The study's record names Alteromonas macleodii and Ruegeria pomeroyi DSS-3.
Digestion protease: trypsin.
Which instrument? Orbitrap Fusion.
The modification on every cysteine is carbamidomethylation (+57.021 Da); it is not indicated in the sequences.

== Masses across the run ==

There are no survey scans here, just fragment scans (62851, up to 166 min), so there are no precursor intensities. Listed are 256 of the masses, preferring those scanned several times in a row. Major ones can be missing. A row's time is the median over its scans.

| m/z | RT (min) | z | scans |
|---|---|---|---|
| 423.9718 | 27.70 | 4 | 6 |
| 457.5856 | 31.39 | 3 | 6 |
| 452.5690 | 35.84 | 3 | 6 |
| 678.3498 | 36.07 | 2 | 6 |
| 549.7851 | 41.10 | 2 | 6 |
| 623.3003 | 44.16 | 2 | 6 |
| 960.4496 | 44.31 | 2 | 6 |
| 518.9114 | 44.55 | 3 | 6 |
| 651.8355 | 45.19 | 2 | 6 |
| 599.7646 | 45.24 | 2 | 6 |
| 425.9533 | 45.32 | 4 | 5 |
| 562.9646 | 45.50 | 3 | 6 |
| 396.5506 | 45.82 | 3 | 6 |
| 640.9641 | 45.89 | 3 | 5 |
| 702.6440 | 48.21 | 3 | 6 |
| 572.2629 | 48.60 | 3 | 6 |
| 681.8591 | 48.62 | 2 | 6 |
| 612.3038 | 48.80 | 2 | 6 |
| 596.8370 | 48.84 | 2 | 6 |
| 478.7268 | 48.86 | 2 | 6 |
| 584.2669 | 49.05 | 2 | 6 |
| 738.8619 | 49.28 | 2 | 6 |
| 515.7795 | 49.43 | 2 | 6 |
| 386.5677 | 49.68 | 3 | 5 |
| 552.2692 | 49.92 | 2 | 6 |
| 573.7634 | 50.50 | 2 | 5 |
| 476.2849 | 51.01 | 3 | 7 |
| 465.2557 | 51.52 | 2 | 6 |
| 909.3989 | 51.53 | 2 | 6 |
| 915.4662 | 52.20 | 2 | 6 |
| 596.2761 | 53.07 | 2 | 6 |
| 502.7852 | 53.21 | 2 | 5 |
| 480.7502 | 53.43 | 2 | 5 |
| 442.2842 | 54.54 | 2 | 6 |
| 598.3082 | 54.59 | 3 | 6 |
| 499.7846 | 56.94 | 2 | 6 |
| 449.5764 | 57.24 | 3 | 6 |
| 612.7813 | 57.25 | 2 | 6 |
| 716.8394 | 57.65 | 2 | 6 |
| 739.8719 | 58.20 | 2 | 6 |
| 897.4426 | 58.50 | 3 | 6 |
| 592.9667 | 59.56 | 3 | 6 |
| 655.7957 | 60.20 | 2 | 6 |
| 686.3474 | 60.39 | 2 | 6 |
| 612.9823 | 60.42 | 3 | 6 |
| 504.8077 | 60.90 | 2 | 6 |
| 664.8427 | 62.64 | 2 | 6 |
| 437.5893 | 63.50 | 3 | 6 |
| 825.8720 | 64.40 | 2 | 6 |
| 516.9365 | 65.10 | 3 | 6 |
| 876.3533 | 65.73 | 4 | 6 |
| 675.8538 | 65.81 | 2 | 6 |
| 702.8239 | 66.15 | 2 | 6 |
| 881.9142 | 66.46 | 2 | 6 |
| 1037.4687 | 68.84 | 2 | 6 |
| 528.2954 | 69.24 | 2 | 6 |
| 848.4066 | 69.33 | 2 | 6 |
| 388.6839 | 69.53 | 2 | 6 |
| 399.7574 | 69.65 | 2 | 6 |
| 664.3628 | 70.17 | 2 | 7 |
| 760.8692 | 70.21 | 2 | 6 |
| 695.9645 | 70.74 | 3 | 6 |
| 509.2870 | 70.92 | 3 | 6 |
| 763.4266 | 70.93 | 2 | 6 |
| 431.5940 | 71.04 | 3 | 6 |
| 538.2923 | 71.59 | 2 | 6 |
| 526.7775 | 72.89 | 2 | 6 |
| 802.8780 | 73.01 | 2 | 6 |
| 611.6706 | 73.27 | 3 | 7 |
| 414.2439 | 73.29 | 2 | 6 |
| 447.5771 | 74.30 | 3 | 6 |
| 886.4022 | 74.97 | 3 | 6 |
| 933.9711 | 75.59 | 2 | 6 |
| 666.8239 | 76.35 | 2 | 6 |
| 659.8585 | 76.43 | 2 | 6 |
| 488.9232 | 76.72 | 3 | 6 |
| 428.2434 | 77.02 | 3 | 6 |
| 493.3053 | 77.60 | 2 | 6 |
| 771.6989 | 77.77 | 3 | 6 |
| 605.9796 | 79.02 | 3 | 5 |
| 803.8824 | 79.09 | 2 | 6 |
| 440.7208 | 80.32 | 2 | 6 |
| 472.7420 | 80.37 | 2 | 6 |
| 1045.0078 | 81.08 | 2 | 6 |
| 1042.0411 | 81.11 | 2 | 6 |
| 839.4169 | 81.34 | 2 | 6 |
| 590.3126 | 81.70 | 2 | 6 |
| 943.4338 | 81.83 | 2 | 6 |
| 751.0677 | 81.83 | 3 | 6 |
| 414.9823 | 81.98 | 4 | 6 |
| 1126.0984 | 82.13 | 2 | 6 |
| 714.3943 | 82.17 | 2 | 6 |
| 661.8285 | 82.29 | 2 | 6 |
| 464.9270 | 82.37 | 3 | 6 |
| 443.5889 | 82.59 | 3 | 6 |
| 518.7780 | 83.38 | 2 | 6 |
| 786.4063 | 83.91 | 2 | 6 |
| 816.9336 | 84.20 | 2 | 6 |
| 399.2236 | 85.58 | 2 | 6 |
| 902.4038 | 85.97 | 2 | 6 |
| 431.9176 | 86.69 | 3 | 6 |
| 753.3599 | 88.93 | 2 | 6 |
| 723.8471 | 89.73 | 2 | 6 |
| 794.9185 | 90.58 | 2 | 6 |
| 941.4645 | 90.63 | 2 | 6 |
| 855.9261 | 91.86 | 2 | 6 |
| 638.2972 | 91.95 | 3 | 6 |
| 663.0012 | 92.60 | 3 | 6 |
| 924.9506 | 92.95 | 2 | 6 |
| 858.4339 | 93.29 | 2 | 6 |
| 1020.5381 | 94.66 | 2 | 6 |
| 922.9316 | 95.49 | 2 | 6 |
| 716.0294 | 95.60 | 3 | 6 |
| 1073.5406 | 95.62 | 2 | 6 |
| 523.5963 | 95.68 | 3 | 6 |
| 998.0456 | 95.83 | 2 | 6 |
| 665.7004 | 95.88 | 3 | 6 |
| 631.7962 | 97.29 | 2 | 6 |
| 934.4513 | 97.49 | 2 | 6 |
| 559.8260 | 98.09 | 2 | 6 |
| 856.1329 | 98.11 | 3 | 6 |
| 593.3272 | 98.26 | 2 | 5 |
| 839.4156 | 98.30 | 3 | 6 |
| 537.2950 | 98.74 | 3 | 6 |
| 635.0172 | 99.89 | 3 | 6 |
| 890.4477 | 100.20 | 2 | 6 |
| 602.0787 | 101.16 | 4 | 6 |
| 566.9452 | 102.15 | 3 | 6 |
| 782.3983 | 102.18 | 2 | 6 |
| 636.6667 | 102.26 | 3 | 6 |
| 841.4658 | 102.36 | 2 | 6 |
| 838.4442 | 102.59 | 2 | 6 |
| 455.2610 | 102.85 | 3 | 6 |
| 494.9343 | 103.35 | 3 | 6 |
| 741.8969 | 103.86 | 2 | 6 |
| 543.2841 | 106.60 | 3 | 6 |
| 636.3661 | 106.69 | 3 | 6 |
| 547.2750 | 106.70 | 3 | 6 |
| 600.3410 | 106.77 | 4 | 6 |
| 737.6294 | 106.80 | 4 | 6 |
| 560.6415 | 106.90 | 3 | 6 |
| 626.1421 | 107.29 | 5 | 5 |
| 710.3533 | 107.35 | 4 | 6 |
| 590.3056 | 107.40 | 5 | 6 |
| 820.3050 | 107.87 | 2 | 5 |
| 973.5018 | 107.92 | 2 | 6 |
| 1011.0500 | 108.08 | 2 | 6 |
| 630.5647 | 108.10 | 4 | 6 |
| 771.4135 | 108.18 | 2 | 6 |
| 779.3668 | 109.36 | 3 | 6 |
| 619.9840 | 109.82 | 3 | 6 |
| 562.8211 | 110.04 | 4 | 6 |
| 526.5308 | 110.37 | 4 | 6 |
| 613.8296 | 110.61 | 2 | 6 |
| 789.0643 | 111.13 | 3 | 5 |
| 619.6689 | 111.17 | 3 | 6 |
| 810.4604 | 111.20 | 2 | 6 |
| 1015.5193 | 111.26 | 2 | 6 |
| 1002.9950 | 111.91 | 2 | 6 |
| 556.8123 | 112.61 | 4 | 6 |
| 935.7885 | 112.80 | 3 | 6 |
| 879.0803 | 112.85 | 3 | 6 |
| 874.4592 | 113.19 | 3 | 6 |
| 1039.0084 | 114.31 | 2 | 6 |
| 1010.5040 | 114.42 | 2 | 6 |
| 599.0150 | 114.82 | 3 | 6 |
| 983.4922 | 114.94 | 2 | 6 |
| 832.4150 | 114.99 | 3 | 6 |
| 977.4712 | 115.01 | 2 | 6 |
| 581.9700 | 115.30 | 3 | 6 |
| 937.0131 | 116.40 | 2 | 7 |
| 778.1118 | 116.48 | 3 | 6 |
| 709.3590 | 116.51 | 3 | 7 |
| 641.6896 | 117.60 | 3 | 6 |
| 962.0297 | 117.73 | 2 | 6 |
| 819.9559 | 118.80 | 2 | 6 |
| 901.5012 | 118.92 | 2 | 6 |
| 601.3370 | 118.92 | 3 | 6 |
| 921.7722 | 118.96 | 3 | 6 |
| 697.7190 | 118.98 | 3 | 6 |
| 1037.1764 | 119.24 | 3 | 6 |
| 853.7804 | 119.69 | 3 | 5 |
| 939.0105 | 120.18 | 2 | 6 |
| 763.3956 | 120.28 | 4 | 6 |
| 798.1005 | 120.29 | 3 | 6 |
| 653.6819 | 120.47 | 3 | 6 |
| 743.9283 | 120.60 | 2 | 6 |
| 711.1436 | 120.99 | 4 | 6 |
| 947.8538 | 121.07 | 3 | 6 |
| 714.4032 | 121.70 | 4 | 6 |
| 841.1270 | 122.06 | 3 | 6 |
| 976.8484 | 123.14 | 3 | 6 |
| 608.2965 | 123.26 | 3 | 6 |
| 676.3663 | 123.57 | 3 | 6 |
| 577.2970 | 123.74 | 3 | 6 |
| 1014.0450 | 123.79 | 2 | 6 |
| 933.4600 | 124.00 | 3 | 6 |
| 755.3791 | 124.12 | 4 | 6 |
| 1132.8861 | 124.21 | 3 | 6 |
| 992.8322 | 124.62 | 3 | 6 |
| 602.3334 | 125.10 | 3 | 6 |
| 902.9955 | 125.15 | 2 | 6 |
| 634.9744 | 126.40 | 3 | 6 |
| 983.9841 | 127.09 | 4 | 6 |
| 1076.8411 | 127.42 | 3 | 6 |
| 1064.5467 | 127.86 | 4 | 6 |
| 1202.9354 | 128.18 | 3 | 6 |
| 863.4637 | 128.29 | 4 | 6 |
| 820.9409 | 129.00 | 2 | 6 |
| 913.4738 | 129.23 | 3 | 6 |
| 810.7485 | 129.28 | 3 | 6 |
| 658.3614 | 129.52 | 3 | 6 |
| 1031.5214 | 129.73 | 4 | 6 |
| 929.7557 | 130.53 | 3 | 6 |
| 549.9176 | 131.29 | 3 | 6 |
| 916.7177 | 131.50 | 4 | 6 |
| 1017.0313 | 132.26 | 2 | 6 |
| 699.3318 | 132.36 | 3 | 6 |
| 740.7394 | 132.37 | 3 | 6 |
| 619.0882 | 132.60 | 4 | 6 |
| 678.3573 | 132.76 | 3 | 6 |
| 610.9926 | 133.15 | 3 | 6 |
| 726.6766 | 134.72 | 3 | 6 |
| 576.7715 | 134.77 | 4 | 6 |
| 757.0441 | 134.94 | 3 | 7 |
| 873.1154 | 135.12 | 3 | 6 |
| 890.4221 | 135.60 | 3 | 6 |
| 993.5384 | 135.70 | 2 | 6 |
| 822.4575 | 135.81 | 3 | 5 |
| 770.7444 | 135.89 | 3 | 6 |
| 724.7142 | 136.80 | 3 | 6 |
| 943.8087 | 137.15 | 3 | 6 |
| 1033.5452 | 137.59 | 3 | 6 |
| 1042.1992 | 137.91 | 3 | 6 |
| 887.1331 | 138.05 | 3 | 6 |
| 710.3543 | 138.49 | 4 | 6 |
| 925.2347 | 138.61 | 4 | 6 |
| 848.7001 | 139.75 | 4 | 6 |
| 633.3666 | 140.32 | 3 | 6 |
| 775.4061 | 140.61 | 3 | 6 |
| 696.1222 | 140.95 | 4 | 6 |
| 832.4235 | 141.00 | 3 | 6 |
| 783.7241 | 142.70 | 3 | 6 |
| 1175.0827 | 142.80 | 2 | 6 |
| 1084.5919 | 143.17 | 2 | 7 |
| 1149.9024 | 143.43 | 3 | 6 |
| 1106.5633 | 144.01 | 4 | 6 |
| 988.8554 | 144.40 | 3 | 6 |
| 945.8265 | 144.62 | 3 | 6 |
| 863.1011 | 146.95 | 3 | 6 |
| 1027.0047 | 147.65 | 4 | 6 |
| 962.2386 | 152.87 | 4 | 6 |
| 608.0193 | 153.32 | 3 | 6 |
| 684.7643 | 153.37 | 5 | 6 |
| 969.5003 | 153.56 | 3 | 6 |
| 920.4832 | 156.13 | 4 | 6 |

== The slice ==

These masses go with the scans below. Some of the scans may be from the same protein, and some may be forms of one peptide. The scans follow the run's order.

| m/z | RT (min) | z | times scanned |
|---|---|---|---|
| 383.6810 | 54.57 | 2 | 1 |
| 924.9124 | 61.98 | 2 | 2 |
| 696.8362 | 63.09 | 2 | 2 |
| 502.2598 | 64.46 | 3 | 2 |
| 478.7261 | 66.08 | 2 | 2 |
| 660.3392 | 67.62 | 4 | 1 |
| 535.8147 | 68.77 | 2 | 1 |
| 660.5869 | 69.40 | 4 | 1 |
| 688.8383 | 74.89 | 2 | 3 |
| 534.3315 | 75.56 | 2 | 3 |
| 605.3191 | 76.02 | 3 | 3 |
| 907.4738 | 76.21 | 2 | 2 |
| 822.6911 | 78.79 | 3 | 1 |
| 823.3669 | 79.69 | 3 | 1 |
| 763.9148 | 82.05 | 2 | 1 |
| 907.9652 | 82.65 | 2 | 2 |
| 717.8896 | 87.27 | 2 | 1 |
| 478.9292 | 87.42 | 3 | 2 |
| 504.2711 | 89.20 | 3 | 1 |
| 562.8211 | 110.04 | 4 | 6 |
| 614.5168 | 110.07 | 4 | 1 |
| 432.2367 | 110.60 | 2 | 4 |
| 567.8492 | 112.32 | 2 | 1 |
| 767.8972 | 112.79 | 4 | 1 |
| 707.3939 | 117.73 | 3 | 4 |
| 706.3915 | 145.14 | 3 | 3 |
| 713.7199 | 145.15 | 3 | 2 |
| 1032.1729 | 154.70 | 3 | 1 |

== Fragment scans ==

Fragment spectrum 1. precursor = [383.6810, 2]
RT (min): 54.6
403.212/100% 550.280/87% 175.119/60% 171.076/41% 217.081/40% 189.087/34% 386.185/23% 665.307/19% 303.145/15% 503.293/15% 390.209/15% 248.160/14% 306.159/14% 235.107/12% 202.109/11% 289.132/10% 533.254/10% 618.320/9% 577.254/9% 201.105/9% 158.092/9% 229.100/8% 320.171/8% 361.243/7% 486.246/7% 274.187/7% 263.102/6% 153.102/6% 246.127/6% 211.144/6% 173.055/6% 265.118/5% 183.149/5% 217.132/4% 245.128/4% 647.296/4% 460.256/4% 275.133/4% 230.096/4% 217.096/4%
Leading candidate: unidentified

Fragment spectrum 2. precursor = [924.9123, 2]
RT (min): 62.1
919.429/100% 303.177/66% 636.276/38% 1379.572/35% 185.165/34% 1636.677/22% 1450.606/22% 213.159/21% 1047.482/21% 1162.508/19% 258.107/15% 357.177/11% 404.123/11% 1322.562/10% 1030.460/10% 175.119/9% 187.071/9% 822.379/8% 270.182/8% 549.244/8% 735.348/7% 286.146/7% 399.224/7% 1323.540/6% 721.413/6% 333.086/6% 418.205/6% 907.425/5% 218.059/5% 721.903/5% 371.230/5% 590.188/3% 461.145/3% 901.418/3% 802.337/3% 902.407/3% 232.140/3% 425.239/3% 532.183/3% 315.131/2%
Leading candidate: IVGEAGCDQPSVSMDQR
Conf.: 0.99
Peak annotations: 919.429 (y8); 303.177 (y2); 636.276 (y5); 1379.572 (y12); 185.165 (a2); 1636.677 (y15); 1450.606 (y13); 213.159 (b2); 1047.482 (y9); 1162.508 (y10); 258.107 (int GEA); 357.177 (int VGEA); 404.123 (int CDQ); 1322.562 (y11); 1030.460 (y9-NH3); 175.119 (y1); 187.071 (int GE); 822.379 (y7); 270.182 (b3); 549.244 (y4); 735.348 (y6); 286.146 (y2-NH3); 399.224 (b4); 333.086 (int GCD); 418.205 (y3); 218.059 (int GC); 371.230 (a4); 461.145 (int GCDQ); 901.418 (y8-H2O); 802.337 (b8); 902.407 (y8-NH3); 315.131 (int GEAG)

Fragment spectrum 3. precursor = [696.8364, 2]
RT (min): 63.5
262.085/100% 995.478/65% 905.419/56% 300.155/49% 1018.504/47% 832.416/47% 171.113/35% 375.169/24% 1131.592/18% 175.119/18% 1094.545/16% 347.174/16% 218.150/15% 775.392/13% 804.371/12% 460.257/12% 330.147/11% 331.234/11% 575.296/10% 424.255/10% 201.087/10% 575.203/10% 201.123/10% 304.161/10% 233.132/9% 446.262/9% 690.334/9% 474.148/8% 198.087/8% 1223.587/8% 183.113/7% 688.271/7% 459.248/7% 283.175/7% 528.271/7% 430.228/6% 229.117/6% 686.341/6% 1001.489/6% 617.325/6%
Leading candidate: GGM[+15.9949]ILTNDEDIAK
Conf.: 0.99
Peak annotations: 262.085 (b3); 905.419 (y8); 1018.504 (y9); 375.169 (b4); 1131.592 (y10); 347.174 (a4); 218.150 (y2); 804.371 (y7); 331.234 (y3); 575.296 (y5); 424.255 (b5-CH4SO); 201.123 (y2-NH3); 446.262 (y4); 690.334 (y6); 474.148 (int NDED); 198.087 (b3-CH4SO); 229.117 (int DI); 1001.489 (y9-NH3)
Probably mixed in: VAEVYGGTAIEER, 2+, precursor 697.35. Ions: 171.113 (b2); 175.119 (y1); 300.155 (b3); 304.161 (y2); 617.325 (y5); 775.392 (y7); 832.416 (y8); 995.478 (y9); 1094.545 (y10); 1223.587 (y11)

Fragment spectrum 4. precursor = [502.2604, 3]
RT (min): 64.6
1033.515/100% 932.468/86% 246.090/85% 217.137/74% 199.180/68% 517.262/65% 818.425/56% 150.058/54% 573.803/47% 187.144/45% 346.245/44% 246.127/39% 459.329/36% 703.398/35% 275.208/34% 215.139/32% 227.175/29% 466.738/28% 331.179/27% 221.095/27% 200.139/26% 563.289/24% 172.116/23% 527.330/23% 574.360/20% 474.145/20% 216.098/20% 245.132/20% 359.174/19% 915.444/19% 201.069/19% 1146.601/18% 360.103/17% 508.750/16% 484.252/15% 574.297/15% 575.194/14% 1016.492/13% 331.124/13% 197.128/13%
Leading candidate: GGMILTNDEDIAKK
Conf.: 0.99
Peak annotations: 1033.515 (y9); 932.468 (y8); 246.090 (b3); 217.137 (int MI-CO); 199.180 (int IL-CO); 517.262 (y9^2); 818.425 (y7); 573.803 (y10^2); 187.144 (int LT-CO); 346.245 (y3); 459.329 (y4); 703.398 (y6); 275.208 (y2); 215.139 (int LT); 227.175 (int IL); 466.738 (y8^2); 331.179 (a4); 200.139 (int AK); 574.360 (y5); 474.145 (int NDED); 216.098 (int TN); 245.132 (int MI); 359.174 (b4); 915.444 (y8-NH3); 1146.601 (y10); 360.103 (int DED); 508.750 (y9-NH3^2); 1016.492 (y9-NH3); 331.124 (int TND); 197.128 (int LT-H2O)

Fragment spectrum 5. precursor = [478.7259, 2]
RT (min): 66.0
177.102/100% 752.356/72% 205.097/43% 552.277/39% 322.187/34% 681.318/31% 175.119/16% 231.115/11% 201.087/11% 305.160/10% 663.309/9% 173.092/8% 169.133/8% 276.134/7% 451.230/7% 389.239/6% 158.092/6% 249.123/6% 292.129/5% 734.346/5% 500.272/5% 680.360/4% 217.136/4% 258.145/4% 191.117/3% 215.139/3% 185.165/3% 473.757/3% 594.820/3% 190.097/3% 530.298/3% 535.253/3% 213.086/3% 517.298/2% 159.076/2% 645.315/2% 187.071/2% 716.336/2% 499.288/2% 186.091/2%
Leading candidate: GFAETEFR
Conf.: 0.99
Peak annotations: 177.102 (a2); 752.356 (y6); 205.097 (b2); 552.277 (y4); 322.187 (y2); 681.318 (y5); 175.119 (y1); 201.087 (int AE); 305.160 (y2-NH3); 663.309 (y5-H2O); 173.092 (int AE-CO); 276.134 (b3); 451.230 (y3); 158.092 (y1-NH3); 734.346 (y6-H2O); 535.253 (y4-NH3)

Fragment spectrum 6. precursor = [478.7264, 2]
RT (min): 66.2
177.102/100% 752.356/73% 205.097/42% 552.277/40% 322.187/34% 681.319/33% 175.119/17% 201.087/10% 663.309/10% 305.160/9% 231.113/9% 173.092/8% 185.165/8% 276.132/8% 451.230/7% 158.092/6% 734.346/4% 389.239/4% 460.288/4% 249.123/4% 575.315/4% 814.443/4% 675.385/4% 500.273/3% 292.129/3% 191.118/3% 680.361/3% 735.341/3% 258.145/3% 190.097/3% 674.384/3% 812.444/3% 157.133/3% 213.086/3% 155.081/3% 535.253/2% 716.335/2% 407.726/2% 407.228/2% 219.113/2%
The same precursor as scan 5 and at about the same time. The peaks in common include scan 5's b2, b3, y1, y2, y3, y4, y5 and y6.
Leading candidate: GFAETEFR
Conf.: 0.99
Peak annotations: 177.102 (a2); 752.356 (y6); 205.097 (b2); 552.277 (y4); 322.187 (y2); 681.319 (y5); 175.119 (y1); 201.087 (int AE); 663.309 (y5-H2O); 305.160 (y2-NH3); 173.092 (int AE-CO); 276.132 (b3); 451.230 (y3); 158.092 (y1-NH3); 734.346 (y6-H2O); 191.118 (int FA-CO); 535.253 (y4-NH3); 219.113 (int FA)

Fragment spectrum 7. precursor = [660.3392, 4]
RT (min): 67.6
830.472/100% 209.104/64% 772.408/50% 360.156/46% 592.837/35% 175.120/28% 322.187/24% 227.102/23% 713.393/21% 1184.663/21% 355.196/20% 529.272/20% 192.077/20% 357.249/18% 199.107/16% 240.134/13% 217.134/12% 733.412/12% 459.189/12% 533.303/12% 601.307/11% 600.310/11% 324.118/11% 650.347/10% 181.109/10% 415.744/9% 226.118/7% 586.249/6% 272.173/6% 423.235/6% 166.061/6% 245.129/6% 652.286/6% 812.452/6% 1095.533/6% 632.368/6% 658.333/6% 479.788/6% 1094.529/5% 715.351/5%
Leading candidate: AHITCNKNGVPFDPEKPTVTSGIR
Conf.: 0.99
Peak annotations: 830.472 (y8); 209.104 (b2); 772.408 (y14^2); 360.156 (int PFD); 592.837 (y11^2); 175.120 (y1); 322.187 (b3); 227.102 (int PE); 1184.663 (y11); 355.196 (int PEK); 199.107 (int PT); 217.134 (int PF-CO); 733.412 (y7); 533.303 (y5); 650.347 (y12^2); 181.109 (a2); 415.744 (y8^2); 586.249 (int PFDPE); 423.235 (b4); 245.129 (int PF); 812.452 (y8-H2O); 1095.533 (b10); 632.368 (y6); 479.788 (y9^2)

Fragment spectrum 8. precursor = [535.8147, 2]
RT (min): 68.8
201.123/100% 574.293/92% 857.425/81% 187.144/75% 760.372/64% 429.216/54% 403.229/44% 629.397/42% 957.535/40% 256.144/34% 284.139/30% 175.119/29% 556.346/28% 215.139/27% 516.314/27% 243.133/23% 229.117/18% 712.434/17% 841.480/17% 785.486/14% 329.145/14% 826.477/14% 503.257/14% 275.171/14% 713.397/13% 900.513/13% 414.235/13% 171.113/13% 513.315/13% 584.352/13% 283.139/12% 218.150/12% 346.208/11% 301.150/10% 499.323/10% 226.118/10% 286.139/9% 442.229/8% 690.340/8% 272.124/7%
Leading candidate: IGDGVLIGAGAK
Conf.: 0.99
Peak annotations: 201.123 (y2-NH3); 403.229 (y5); 629.397 (y7); 957.535 (y11); 516.314 (y6); 785.486 (y9); 329.145 (int GDGV); 275.171 (y3); 900.513 (y10); 414.235 (a5); 171.113 (b2); 218.150 (y2); 346.208 (y4); 286.139 (b3); 442.229 (b5); 272.124 (int DGV)
Probably mixed in: TIPWAQAER, 2+, precursor 536.28. Ions: 175.119 (y1); 215.139 (b2); 503.257 (y4); 574.293 (y5); 760.372 (y6); 857.425 (y7)

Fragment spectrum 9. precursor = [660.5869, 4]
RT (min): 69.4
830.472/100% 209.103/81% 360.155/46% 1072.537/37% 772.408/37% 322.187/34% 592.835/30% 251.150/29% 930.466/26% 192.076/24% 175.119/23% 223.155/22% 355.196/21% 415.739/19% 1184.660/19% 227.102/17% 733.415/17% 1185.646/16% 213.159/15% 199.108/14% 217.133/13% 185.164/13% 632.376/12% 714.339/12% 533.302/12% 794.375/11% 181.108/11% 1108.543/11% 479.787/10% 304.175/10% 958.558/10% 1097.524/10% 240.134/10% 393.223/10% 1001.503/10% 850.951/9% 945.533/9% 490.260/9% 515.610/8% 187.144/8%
Relative to scan 7, the neutral mass is about 0.99 Da heavier. Shared peaks include that scan's y6, y7, y8, y8^2, y9^2, y11, y11^2 and y14^2.
Leading candidate: AHITCNKN[+0.9840]GVPFDPEKPTVTSGIR
Conf.: 0.60
Not ruled out: AHITCN[+0.9840]KNGVPFDPEKPTVTSGIR - 0.10
Peak annotations for the leading candidate: 830.472 (y8); 209.103 (b2); 360.155 (int PFD); 772.408 (y14^2); 322.187 (b3); 592.835 (y11^2); 251.150 (int HI); 175.119 (y1); 223.155 (int HI-CO); 355.196 (int PEK); 415.739 (y8^2); 1184.660 (y11); 227.102 (int PE); 733.415 (y7); 199.108 (int PT); 632.376 (y6); 533.302 (y5); 181.108 (a2); 479.787 (y9^2); 304.175 (b3-H2O); 958.558 (y9)

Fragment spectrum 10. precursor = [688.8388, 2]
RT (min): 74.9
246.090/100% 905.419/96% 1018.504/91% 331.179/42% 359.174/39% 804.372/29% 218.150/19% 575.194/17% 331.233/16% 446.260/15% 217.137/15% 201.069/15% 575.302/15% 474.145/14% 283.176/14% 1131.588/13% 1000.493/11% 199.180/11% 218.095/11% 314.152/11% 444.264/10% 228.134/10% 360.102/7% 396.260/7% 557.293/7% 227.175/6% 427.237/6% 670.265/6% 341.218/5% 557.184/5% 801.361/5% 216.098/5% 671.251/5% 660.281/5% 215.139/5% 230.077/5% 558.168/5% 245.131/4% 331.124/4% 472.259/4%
Relative to scan 3, this peptide measures about 16.00 Da lighter. Recurring here: that scan's y2, y3, y4, y5, y7, y8, y9 and y10. Moved by the same mass: that scan's b3 to 246.090, b4 to 359.174.
Leading candidate: GGMILTNDEDIAK
Conf.: 0.99
Peak annotations: 246.090 (b3); 905.419 (y8); 1018.504 (y9); 331.179 (a4); 359.174 (b4); 804.372 (y7); 218.150 (y2); 331.233 (y3); 446.260 (y4); 217.137 (int MI-CO); 575.302 (y5); 474.145 (int NDED); 1131.588 (y10); 1000.493 (y9-H2O); 199.180 (int IL-CO); 218.095 (a3); 444.264 (a5); 360.102 (int DED); 557.293 (y5-H2O); 227.175 (int IL); 216.098 (int TN); 215.139 (int LT); 230.077 (int ND); 245.131 (int MI); 331.124 (int TND); 472.259 (b5)

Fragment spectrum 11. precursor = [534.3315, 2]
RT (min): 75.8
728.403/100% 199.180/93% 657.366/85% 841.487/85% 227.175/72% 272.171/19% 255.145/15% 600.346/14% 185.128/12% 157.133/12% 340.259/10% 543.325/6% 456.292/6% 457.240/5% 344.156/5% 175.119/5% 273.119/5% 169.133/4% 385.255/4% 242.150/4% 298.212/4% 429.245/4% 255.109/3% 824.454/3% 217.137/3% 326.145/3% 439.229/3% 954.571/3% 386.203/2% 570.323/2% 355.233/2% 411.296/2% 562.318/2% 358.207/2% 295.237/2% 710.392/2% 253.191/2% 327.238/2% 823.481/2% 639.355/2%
Leading candidate: LIIAGGSAIPR
Conf.: 0.99
Peak annotations: 728.403 (y8); 199.180 (a2); 657.366 (y7); 841.487 (y9); 227.175 (b2); 272.171 (y2); 255.145 (y2-NH3); 600.346 (y6); 185.128 (int IA); 157.133 (int IA-CO); 340.259 (b3); 543.325 (y5); 456.292 (y4); 175.119 (y1); 273.119 (int AGGS); 385.255 (y3); 242.150 (int IAG); 298.212 (int IIA); 824.454 (y9-NH3); 954.571 (y10); 355.233 (int IIAG); 411.296 (b4); 710.392 (y8-H2O); 823.481 (y9-H2O); 639.355 (y7-H2O)

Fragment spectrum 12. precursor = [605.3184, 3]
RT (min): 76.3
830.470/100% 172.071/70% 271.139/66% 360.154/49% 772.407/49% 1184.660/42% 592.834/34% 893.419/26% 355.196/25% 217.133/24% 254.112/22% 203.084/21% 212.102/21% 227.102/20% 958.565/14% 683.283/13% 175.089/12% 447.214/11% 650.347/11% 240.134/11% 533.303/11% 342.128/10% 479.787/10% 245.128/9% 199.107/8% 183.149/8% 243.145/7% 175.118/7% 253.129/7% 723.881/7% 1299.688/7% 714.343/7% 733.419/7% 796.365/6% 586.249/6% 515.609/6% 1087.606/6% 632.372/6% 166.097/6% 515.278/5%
Compared with scan 7, this peptide measures about 824.39 Da lighter. Recurring here: scan 7's y6, y7, y8, y9^2, y11, y11^2, y12^2 and y14^2. Shifted by that mass: scan 7's b10 to 271.139 (b3 here).
Leading candidate: NGVPFDPEKPTVTSGIR
Conf.: 0.99
Peak annotations: 830.470 (y8); 172.071 (b2); 271.139 (b3); 360.154 (int PFD); 772.407 (y14^2); 1184.660 (y11); 592.834 (y11^2); 355.196 (int PEK); 217.133 (int PF-CO); 254.112 (b3-NH3); 227.102 (int PE); 958.565 (y9); 650.347 (y12^2); 533.303 (y5); 342.128 (int DPE); 479.787 (y9^2); 245.128 (int PF); 199.107 (int PT); 243.145 (a3); 175.118 (y1); 253.129 (b3-H2O); 723.881 (y13^2); 1299.688 (y12); 714.343 (int PFDPEK); 733.419 (y7); 586.249 (int PFDPE); 1087.606 (y10); 632.372 (y6)

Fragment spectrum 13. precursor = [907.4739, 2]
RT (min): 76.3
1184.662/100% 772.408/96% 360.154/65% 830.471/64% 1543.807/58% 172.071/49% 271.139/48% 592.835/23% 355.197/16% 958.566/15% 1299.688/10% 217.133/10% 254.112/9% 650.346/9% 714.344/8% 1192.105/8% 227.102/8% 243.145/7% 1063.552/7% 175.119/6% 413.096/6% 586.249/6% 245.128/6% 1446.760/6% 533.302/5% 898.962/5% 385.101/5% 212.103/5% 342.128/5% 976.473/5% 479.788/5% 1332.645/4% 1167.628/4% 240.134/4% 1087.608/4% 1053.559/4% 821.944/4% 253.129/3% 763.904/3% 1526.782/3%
Same neutral mass as scan 12, at another charge and at about the same time. Recurring here: scan 12's y9, y9^2, y10, y11, y11^2, y12, y12^2 and y14^2.
Leading candidate: NGVPFDPEKPTVTSGIR
Conf.: 0.99
Peak annotations: 1184.662 (y11); 772.408 (y14^2); 360.154 (int PFD); 830.471 (y8); 1543.807 (y14); 172.071 (b2); 271.139 (b3); 592.835 (y11^2); 355.197 (int PEK); 958.566 (y9); 1299.688 (y12); 217.133 (int PF-CO); 254.112 (b3-NH3); 650.346 (y12^2); 714.344 (int PFDPEK); 227.102 (int PE); 243.145 (a3); 175.119 (y1); 586.249 (int PFDPE); 245.128 (int PF); 1446.760 (y13); 533.302 (y5); 898.962 (precursor-NH3^2); 342.128 (int DPE); 479.788 (y9^2); 1167.628 (y11-NH3); 1087.608 (y10); 821.944 (y15^2); 253.129 (b3-H2O); 1526.782 (y14-NH3)

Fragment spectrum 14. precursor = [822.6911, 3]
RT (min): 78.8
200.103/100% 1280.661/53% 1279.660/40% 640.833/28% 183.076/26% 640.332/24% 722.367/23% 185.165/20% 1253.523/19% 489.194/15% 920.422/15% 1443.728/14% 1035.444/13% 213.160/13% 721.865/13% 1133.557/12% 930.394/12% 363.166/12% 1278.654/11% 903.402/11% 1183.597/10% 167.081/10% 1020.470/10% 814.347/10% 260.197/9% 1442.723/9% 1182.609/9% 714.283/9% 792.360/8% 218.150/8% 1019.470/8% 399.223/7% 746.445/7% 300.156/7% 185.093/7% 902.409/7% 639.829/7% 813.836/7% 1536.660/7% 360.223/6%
Relative to scan 2, the neutral mass is about 617.24 Da heavier. The peaks in common include scan 2's b2 and b4. Shifted by that mass: scan 2's y1 to 792.360 (y7 here), y2 to 920.422 (y8 here), y3 to 1035.444 (y9 here), y5 to 1253.523 (y11 here), y8 to 1536.660 (y14 here).
Leading candidate: IVGEAGCDQPSVSMDQRFPNGSD
Conf.: 0.90
Peak annotations: 185.165 (a2); 1253.523 (y11); 489.194 (y5); 920.422 (y8); 1035.444 (y9); 213.160 (b2); 930.394 (b9); 903.402 (y8-NH3); 792.360 (y7); 399.223 (b4); 902.409 (y8-H2O); 1536.660 (y14)

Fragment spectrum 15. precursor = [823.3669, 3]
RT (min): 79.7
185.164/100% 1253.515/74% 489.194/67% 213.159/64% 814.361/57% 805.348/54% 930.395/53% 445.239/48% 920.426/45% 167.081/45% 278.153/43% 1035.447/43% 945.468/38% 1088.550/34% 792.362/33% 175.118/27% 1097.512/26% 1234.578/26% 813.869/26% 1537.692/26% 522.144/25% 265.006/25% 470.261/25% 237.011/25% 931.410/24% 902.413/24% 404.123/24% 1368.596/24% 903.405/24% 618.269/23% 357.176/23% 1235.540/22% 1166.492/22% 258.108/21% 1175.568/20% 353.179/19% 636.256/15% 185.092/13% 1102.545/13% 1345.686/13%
Leading candidate: IVGEAGCDQPSVSMDQRFPNGSD isolated at M+2
Conf.: 0.90
Peak annotations: 185.164 (a2); 1253.515 (y11); 489.194 (y5); 213.159 (b2); 930.395 (b9); 920.426 (y8); 167.081 (int PS-H2O); 1035.447 (y9); 792.362 (y7); 470.261 (b5); 902.413 (y8-H2O); 404.123 (int CDQ); 903.405 (y8-NH3); 357.176 (int VGEA); 1166.492 (y10); 258.108 (int GEA); 636.256 (y6); 185.092 (int PS)

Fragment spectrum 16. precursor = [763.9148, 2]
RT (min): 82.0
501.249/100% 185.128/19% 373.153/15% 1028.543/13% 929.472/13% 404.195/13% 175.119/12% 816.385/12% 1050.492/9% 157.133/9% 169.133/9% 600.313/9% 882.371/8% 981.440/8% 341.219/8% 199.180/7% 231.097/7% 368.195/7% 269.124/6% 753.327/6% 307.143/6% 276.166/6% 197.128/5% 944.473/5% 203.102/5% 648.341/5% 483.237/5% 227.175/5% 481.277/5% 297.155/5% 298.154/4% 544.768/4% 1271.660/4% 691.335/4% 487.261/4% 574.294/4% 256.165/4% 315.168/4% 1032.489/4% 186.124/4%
Leading candidate: IAAGSVVLSEVPPCK
Conf.: 0.99
Peak annotations: 501.249 (y4); 185.128 (b2); 1028.543 (y9); 929.472 (y8); 404.195 (y3); 816.385 (y7); 157.133 (a2); 169.133 (int VP-CO); 600.313 (y5); 307.143 (y2); 197.128 (int VP); 483.237 (y4-H2O); 481.277 (b6-H2O); 1271.660 (y12); 256.165 (b3); 315.168 (int AGSV)

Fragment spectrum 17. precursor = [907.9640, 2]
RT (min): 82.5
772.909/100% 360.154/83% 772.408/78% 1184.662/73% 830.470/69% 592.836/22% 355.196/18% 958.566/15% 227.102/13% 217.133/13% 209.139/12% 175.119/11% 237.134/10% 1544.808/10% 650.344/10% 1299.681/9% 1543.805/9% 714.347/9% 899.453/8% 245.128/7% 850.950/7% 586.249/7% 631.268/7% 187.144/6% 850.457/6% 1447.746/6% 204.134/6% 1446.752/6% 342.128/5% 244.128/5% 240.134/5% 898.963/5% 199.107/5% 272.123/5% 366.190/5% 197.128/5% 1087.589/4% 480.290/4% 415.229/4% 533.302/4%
Compared with scan 12, this peptide measures about 0.98 Da heavier. Recurring here: that scan's y5, y8, y9, y11, y11^2, y12, y12^2 and y14^2. Shifted by that mass: that scan's b3 to 272.123.
Leading candidate: N[+0.9840]GVPFDPEKPTVTSGIR
Conf.: 0.95
Peak annotations: 772.909 (y14^2 M+1); 360.154 (int PFD); 772.408 (y14^2); 1184.662 (y11); 830.470 (y8); 592.836 (y11^2); 355.196 (int PEK); 958.566 (y9); 227.102 (int PE); 217.133 (int PF-CO); 175.119 (y1); 1544.808 (y14 M+1); 650.344 (y12^2); 1299.681 (y12); 1543.805 (y14); 714.347 (int PFDPEK); 899.453 (precursor-NH3^2); 245.128 (int PF); 586.249 (int PFDPE); 631.268 (b6); 850.457 (y16^2); 1447.746 (y13 M+1); 1446.752 (y13); 342.128 (int DPE); 244.128 (a3); 898.963 (precursor-H2O^2); 199.107 (int PT); 272.123 (b3); 197.128 (int VP); 415.229 (y4-NH3); 533.302 (y5)

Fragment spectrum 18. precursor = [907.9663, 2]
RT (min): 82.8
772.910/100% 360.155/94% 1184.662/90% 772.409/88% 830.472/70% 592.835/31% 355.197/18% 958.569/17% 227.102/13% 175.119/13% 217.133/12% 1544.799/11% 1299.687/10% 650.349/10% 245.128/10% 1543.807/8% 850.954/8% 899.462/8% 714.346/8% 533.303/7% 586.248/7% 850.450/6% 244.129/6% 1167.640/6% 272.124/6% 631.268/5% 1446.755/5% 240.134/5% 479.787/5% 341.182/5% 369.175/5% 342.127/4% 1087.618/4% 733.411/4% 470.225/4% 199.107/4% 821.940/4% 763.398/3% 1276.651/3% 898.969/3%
The same precursor as scan 17 and at about the same time. The peaks in common include scan 17's y11, y11^2, y12, y12^2, y13, y14, y14^2 and y16^2.
Leading candidate: N[+0.9840]GVPFDPEKPTVTSGIR
Conf.: 0.98
Peak annotations: 772.910 (y14^2 M+1); 360.155 (int PFD); 1184.662 (y11); 772.409 (y14^2); 830.472 (y8); 592.835 (y11^2); 355.197 (int PEK); 958.569 (y9); 227.102 (int PE); 175.119 (y1); 217.133 (int PF-CO); 1544.799 (y14 M+1); 1299.687 (y12); 650.349 (y12^2); 245.128 (int PF); 1543.807 (y14); 850.954 (y16^2 M+1); 899.462 (precursor-NH3^2); 714.346 (int PFDPEK); 533.303 (y5); 586.248 (int PFDPE); 850.450 (y16^2); 244.129 (a3); 1167.640 (y11-NH3); 272.124 (b3); 631.268 (b6); 1446.755 (y13); 479.787 (y9^2); 341.182 (a4); 369.175 (b4); 342.127 (int DPE); 1087.618 (y10); 470.225 (int DPEK); 199.107 (int PT); 821.940 (y15^2); 763.398 (y14-H2O^2); 898.969 (precursor-H2O^2)

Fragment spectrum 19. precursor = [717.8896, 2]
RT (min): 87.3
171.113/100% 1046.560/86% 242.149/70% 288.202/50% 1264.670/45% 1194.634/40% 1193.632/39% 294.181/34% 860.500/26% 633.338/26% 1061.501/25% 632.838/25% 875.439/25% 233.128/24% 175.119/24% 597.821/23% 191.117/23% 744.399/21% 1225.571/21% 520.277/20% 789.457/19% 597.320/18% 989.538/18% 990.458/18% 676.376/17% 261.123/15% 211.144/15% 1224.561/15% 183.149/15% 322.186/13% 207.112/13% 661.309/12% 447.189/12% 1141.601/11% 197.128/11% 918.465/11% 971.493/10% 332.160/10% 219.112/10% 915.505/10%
Leading candidate: AVAFGEALRPEFK
Conf.: 0.99
Peak annotations: 171.113 (b2); 1046.560 (y9); 242.149 (b3); 1264.670 (y11); 1194.634 (y10 M+1); 1193.632 (y10); 294.181 (y2); 860.500 (y7); 633.338 (y11^2 M+1); 632.838 (y11^2); 597.821 (y10^2 M+1); 191.117 (int AF-CO); 520.277 (y4); 789.457 (y6); 597.320 (y10^2); 989.538 (y8); 676.376 (y5); 1141.601 (b11); 219.112 (int AF); 915.505 (b9)

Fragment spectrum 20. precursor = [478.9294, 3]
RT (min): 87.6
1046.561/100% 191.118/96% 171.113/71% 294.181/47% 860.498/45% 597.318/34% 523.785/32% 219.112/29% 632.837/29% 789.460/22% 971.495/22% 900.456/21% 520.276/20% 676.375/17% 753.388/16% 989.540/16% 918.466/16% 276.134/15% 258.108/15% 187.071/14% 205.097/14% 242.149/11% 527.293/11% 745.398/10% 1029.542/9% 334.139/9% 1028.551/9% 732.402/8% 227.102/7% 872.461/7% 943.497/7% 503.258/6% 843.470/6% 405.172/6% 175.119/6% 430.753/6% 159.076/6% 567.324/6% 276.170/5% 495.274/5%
Same neutral mass as scan 19, at another charge and at about the same time. The peaks in common include scan 19's y4, y5, y6, y7, y8, y9, y10^2 and y11^2.
Leading candidate: AVAFGEALRPEFK
Conf.: 0.99
Peak annotations: 1046.561 (y9); 191.118 (int AF-CO); 171.113 (b2); 294.181 (y2); 860.498 (y7); 597.318 (y10^2); 523.785 (y9^2); 219.112 (int AF); 632.837 (y11^2); 789.460 (y6); 520.276 (y4); 676.375 (y5); 989.540 (y8); 276.134 (int AFG); 258.108 (int GEA); 187.071 (int GE); 205.097 (int FG); 242.149 (b3); 1029.542 (y9-NH3); 334.139 (int FGE); 1028.551 (y9-H2O); 227.102 (int PE); 843.470 (y7-NH3); 430.753 (y7^2); 159.076 (int GE-CO); 276.170 (y2-H2O); 495.274 (y8^2)

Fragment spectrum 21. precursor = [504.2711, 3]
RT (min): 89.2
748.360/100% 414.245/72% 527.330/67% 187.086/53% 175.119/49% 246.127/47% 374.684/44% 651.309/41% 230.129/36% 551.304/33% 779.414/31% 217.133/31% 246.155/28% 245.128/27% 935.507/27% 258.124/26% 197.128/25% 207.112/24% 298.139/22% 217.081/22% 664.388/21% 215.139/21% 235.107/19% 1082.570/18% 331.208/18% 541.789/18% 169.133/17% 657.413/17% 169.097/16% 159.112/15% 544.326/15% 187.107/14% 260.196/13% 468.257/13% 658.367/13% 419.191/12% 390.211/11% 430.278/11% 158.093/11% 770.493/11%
Leading candidate: VSEIFGVDIHPAAR
Conf.: 0.99
Peak annotations: 414.245 (y4); 175.119 (y1); 551.304 (y5); 779.414 (y7); 246.155 (y2); 935.507 (y9); 298.139 (b3-H2O); 664.388 (y6); 1082.570 (y10); 541.789 (y10^2); 169.097 (b2-H2O); 159.112 (a2); 187.107 (b2); 468.257 (y9^2); 419.191 (int FGVD); 390.211 (y7^2); 158.093 (y1-NH3)

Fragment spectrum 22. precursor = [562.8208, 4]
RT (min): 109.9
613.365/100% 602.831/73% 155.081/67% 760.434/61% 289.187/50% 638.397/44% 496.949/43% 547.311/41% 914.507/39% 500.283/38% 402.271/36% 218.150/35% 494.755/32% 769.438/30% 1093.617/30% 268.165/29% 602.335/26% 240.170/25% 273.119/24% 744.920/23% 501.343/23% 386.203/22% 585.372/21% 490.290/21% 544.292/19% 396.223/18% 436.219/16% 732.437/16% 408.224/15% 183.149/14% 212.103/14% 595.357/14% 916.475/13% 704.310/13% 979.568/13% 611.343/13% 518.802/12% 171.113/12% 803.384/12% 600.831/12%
Leading candidate: KVNSAIFPGIQGGPLMHVIAAK
Conf.: 0.99
Peak annotations: 613.365 (b6); 602.831 (y12-NH3^2); 155.081 (int PG); 760.434 (b7); 289.187 (y3); 638.397 (y6); 496.949 (y15^3); 547.311 (y11^2); 914.507 (b9); 500.283 (b5); 402.271 (y4); 218.150 (y2); 769.438 (y7); 1093.617 (y11); 268.165 (int PGI); 273.119 (int NSA); 744.920 (y15^2); 501.343 (y5); 386.203 (int NSAI); 585.372 (a6); 490.290 (y9^2); 396.223 (int PGIQ); 732.437 (a7); 212.103 (int GGP); 595.357 (b6-H2O); 979.568 (y9); 611.343 (y12^2); 518.802 (y10^2); 171.113 (int GI)

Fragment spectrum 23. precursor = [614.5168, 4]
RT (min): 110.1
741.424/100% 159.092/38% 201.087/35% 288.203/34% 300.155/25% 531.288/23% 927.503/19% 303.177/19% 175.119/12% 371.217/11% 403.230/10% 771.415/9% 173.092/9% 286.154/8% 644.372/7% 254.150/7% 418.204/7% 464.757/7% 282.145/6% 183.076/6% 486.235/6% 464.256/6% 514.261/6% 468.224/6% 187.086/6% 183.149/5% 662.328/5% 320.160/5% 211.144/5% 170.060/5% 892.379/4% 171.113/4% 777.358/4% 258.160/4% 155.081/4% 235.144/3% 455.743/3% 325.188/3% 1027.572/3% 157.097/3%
Leading candidate: no confident match
Seems to contain ions of: EAVWPLLDAGR, 2+, precursor 613.83. Ions: 175.119 (y1); 201.087 (b2); 300.155 (b3); 303.177 (y3); 418.204 (y4); 486.235 (b4); 531.288 (y5); 644.372 (y6); 741.424 (y7); 927.503 (y8)

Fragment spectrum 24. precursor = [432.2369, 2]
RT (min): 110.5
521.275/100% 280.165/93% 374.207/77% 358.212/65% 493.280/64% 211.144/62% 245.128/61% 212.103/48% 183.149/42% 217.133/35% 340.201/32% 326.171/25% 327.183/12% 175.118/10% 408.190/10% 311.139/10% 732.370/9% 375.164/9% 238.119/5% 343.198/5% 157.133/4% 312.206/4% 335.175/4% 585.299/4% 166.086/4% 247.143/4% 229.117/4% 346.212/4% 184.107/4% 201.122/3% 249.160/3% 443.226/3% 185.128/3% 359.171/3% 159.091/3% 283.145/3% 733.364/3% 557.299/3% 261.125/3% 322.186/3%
Leading candidate: FPIYPNL
Conf.: 0.90
Peak annotations: 521.275 (b4); 374.207 (int PIY); 358.212 (b3); 493.280 (a4); 245.128 (b2); 217.133 (a2); 340.201 (b3-H2O); 326.171 (y3-NH3); 732.370 (b6); 375.164 (int YPN); 343.198 (y3); 585.299 (int PIYPN); 229.117 (y2-NH3)

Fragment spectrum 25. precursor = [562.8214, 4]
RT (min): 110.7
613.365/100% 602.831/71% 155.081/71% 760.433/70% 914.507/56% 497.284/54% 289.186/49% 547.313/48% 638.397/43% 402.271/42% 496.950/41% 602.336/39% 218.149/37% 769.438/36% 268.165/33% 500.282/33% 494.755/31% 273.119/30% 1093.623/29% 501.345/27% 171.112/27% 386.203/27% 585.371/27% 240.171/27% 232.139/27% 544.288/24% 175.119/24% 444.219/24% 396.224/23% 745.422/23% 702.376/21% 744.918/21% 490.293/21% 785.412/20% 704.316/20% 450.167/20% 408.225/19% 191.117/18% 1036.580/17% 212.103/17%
Same precursor as scan 22. Recurring here: that scan's y5, y6, y7, y9^2, y11, y11^2, y15^2 and y15^3.
Leading candidate: KVNSAIFPGIQGGPLMHVIAAK
Conf.: 0.99
Peak annotations: 613.365 (b6); 602.831 (y12-NH3^2); 155.081 (int PG); 760.433 (b7); 914.507 (b9); 497.284 (y15^3 M+1); 289.186 (y3); 547.313 (y11^2); 638.397 (y6); 402.271 (y4); 496.950 (y15^3); 218.149 (y2); 769.438 (y7); 268.165 (int PGI); 500.282 (b5); 273.119 (int NSA); 1093.623 (y11); 501.345 (y5); 171.112 (int GI); 386.203 (int NSAI); 585.371 (a6); 396.224 (int PGIQ); 745.422 (y15^2 M+1); 744.918 (y15^2); 490.293 (y9^2); 212.103 (int GGP)

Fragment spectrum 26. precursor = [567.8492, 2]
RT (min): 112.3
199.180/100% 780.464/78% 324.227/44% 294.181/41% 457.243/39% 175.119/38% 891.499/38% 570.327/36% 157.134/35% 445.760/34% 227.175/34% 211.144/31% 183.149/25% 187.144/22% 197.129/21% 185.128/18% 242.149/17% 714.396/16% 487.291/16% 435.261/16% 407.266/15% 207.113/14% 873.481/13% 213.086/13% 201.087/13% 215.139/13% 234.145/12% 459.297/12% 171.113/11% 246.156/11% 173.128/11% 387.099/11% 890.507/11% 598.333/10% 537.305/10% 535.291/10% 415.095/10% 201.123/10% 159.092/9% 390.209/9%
Leading candidate: LLQPILYFK
Conf.: 0.99
Peak annotations: 199.180 (a2); 780.464 (y6); 324.227 (int PIL); 294.181 (y2); 457.243 (y3); 891.499 (y7-NH3); 570.327 (y4); 227.175 (b2); 211.144 (int PI); 183.149 (int PI-CO); 242.149 (int LQ); 487.291 (int PILY); 435.261 (b4-NH3); 537.305 (int ILYF)

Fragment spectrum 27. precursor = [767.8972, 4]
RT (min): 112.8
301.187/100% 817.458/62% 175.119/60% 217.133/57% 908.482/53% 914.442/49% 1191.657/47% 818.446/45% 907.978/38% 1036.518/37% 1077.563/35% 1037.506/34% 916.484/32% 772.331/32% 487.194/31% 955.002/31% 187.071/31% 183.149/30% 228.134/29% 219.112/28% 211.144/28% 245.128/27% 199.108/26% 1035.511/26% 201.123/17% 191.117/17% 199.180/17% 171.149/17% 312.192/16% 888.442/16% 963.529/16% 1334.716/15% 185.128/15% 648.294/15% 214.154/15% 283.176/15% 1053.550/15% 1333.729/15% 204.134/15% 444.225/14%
Leading candidate: unidentified

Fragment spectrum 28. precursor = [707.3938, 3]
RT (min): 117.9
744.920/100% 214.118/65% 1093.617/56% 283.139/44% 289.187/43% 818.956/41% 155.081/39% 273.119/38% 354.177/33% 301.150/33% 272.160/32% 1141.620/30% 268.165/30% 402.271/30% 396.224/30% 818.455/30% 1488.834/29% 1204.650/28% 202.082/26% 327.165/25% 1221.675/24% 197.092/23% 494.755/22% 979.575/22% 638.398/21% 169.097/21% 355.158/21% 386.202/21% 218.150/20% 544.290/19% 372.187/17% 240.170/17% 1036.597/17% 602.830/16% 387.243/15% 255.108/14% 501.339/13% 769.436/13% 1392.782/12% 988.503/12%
Against scan 22, this peptide measures about 128.09 Da lighter. Shared peaks include scan 22's y3, y4, y5, y6, y7, y9, y11 and y15^2. Moved by the same mass: that scan's b5 to 372.187 (b4 here).
Leading candidate: VNSAIFPGIQGGPLMHVIAAK
Conf.: 0.99
Peak annotations: 744.920 (y15^2); 214.118 (b2); 1093.617 (y11); 283.139 (b3-H2O); 289.187 (y3); 818.956 (y16^2 M+1); 155.081 (int PG); 273.119 (int NSA); 354.177 (b4-H2O); 301.150 (b3); 272.160 (y3-NH3); 268.165 (int PGI); 402.271 (y4); 396.224 (int PGIQ); 818.455 (y16^2); 1488.834 (y15); 1204.650 (y12-NH3); 202.082 (int NS); 1221.675 (y12); 197.092 (b2-NH3); 979.575 (y9); 638.398 (y6); 355.158 (b4-NH3); 386.202 (int NSAI); 218.150 (y2); 372.187 (b4); 1036.597 (y10); 602.830 (y12-NH3^2); 255.108 (int NSA-H2O); 501.339 (y5); 769.436 (y7)

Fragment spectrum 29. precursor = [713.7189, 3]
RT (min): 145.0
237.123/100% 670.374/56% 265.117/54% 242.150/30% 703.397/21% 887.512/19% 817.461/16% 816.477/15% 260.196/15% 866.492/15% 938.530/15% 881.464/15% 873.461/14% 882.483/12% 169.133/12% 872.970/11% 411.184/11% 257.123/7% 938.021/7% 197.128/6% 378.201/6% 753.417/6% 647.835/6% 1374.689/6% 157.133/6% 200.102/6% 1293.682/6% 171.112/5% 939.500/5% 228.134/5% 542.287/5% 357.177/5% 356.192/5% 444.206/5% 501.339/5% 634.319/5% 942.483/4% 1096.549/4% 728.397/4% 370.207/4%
Leading candidate: no reliable match

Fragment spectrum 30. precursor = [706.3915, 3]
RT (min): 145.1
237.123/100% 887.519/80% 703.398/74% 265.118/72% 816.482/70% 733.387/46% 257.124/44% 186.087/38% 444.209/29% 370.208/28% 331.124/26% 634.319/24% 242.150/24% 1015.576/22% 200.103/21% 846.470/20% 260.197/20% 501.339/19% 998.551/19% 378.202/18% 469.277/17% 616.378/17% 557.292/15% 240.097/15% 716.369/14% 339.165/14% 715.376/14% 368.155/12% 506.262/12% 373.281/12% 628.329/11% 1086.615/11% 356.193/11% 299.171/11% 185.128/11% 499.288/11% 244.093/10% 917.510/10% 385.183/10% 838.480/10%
Leading candidate: TYIQQVIANAQALSDQLIK
Conf.: 0.99
Peak annotations: 237.123 (a2); 887.519 (y8); 703.398 (y6); 265.118 (b2); 816.482 (y7); 733.387 (b6); 257.124 (int QQ); 186.087 (int AN); 444.209 (int LSDQ); 370.208 (int IQQ); 331.124 (int SDQ); 634.319 (b5); 242.150 (int IQ); 1015.576 (y9); 200.103 (int AQ); 846.470 (b7); 260.197 (y2); 501.339 (y4); 998.551 (y9-NH3); 378.202 (b3); 469.277 (int IQQV); 715.376 (b6-H2O); 506.262 (b4); 373.281 (y3); 1086.615 (y10); 356.193 (int QQV); 299.171 (int IAN); 185.128 (int IA); 499.288 (y9-H2O^2); 244.093 (int DQ); 917.510 (b8); 385.183 (int ANAQ)

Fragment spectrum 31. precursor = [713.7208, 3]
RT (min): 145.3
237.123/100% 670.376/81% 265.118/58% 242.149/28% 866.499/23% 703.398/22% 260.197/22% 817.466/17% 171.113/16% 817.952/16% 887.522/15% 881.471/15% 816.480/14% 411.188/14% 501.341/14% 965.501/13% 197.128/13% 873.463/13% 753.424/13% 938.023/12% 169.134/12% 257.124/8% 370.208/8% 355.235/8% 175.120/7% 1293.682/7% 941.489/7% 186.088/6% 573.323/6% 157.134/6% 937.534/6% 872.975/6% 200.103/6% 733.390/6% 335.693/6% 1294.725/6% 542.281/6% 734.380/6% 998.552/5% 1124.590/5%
Leading candidate: none found

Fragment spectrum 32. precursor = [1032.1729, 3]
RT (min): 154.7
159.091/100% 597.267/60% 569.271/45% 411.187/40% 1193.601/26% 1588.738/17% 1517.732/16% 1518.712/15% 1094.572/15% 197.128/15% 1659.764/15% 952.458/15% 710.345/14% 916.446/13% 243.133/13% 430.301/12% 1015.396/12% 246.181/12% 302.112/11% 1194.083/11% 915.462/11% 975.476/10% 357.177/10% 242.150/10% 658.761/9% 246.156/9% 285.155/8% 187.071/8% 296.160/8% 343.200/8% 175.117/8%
Leading candidate: [-17.0265]-QIADWIIEVVDGLAANGEDANEAVEDKVK
Conf.: 0.90
Peak annotations: 159.091 (immonium W); 597.267 (b5); 569.271 (a5); 411.187 (b4); 1588.738 (y15); 1517.732 (y14); 197.128 (a2); 1659.764 (y16); 710.345 (b6); 243.133 (int IE); 246.181 (y2); 302.112 (int DW); 915.462 (y18^2); 357.177 (int DGLA); 242.150 (int GLA); 187.071 (int AD); 296.160 (b3)

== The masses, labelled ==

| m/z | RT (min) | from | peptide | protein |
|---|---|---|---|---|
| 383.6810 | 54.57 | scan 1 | unlabelled | - |
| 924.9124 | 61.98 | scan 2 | IVGEAGCDQPSVSMDQR | cysE |
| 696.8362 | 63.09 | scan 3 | GGM[+15.9949]ILTNDEDIAK | glyA1 |
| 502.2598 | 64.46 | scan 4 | GGMILTNDEDIAKK | glyA1 |
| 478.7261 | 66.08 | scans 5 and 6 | GFAETEFR | glyA1 |
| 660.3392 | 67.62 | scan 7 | AHITCNKNGVPFDPEKPTVTSGIR | glyA1 |
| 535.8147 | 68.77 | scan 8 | IGDGVLIGAGAK | cysE |
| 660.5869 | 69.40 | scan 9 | AHITCNKN[+0.9840]GVPFDPEKPTVTSGIR (uncertain) | glyA1, if the peptide is right |
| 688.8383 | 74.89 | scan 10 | GGMILTNDEDIAK | glyA1 |
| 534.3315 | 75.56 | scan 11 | LIIAGGSAIPR | glyA1 |
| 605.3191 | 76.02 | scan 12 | NGVPFDPEKPTVTSGIR | glyA1 |
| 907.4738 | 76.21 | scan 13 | NGVPFDPEKPTVTSGIR | glyA1 |
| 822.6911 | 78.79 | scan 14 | IVGEAGCDQPSVSMDQRFPNGSD | cysE |
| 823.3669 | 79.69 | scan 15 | IVGEAGCDQPSVSMDQRFPNGSD isolated at M+2 | cysE |
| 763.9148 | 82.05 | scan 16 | IAAGSVVLSEVPPCK | cysE |
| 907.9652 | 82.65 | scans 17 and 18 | N[+0.9840]GVPFDPEKPTVTSGIR | glyA1 |
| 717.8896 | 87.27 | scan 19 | AVAFGEALRPEFK | glyA1 |
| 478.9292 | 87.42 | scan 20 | AVAFGEALRPEFK | glyA1 |
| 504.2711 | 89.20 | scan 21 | VSEIFGVDIHPAAR | cysE |
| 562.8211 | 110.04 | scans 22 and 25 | KVNSAIFPGIQGGPLMHVIAAK | glyA1 |
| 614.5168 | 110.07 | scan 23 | unlabelled | - |
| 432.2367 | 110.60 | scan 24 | FPIYPNL | glyA1 |
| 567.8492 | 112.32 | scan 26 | LLQPILYFK | cysE |
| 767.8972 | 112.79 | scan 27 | unlabelled | - |
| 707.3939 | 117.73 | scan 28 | VNSAIFPGIQGGPLMHVIAAK | glyA1 |
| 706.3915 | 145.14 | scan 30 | TYIQQVIANAQALSDQLIK | glyA1 |
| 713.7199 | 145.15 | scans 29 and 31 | unlabelled | - |
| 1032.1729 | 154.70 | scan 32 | [-17.0265]-QIADWIIEVVDGLAANGEDANEAVEDKVK | glyA1 |

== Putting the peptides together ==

- Scans 2, 8, 14, 15, 16, 21 and 26: 6 peptides of Serine acetyltransferase (cysE, Q5LR82). These scans cover residues 103-111, 141-154, 201-212, 225-239 and 248-270 of its 270 residues.
- Scans 3, 4, 5, 6, 7, 10, 11, 12, 13, 17, 18, 19, 20, 22, 24, 25, 28, 30 and 32: 12 peptides of Serine hydroxymethyltransferase (glyA1, Q5LPA8). These scans cover residues 177-187, 244-310, 346-369, 379-415 and 425-431 of its 431 residues. Scan 9 may belong here too.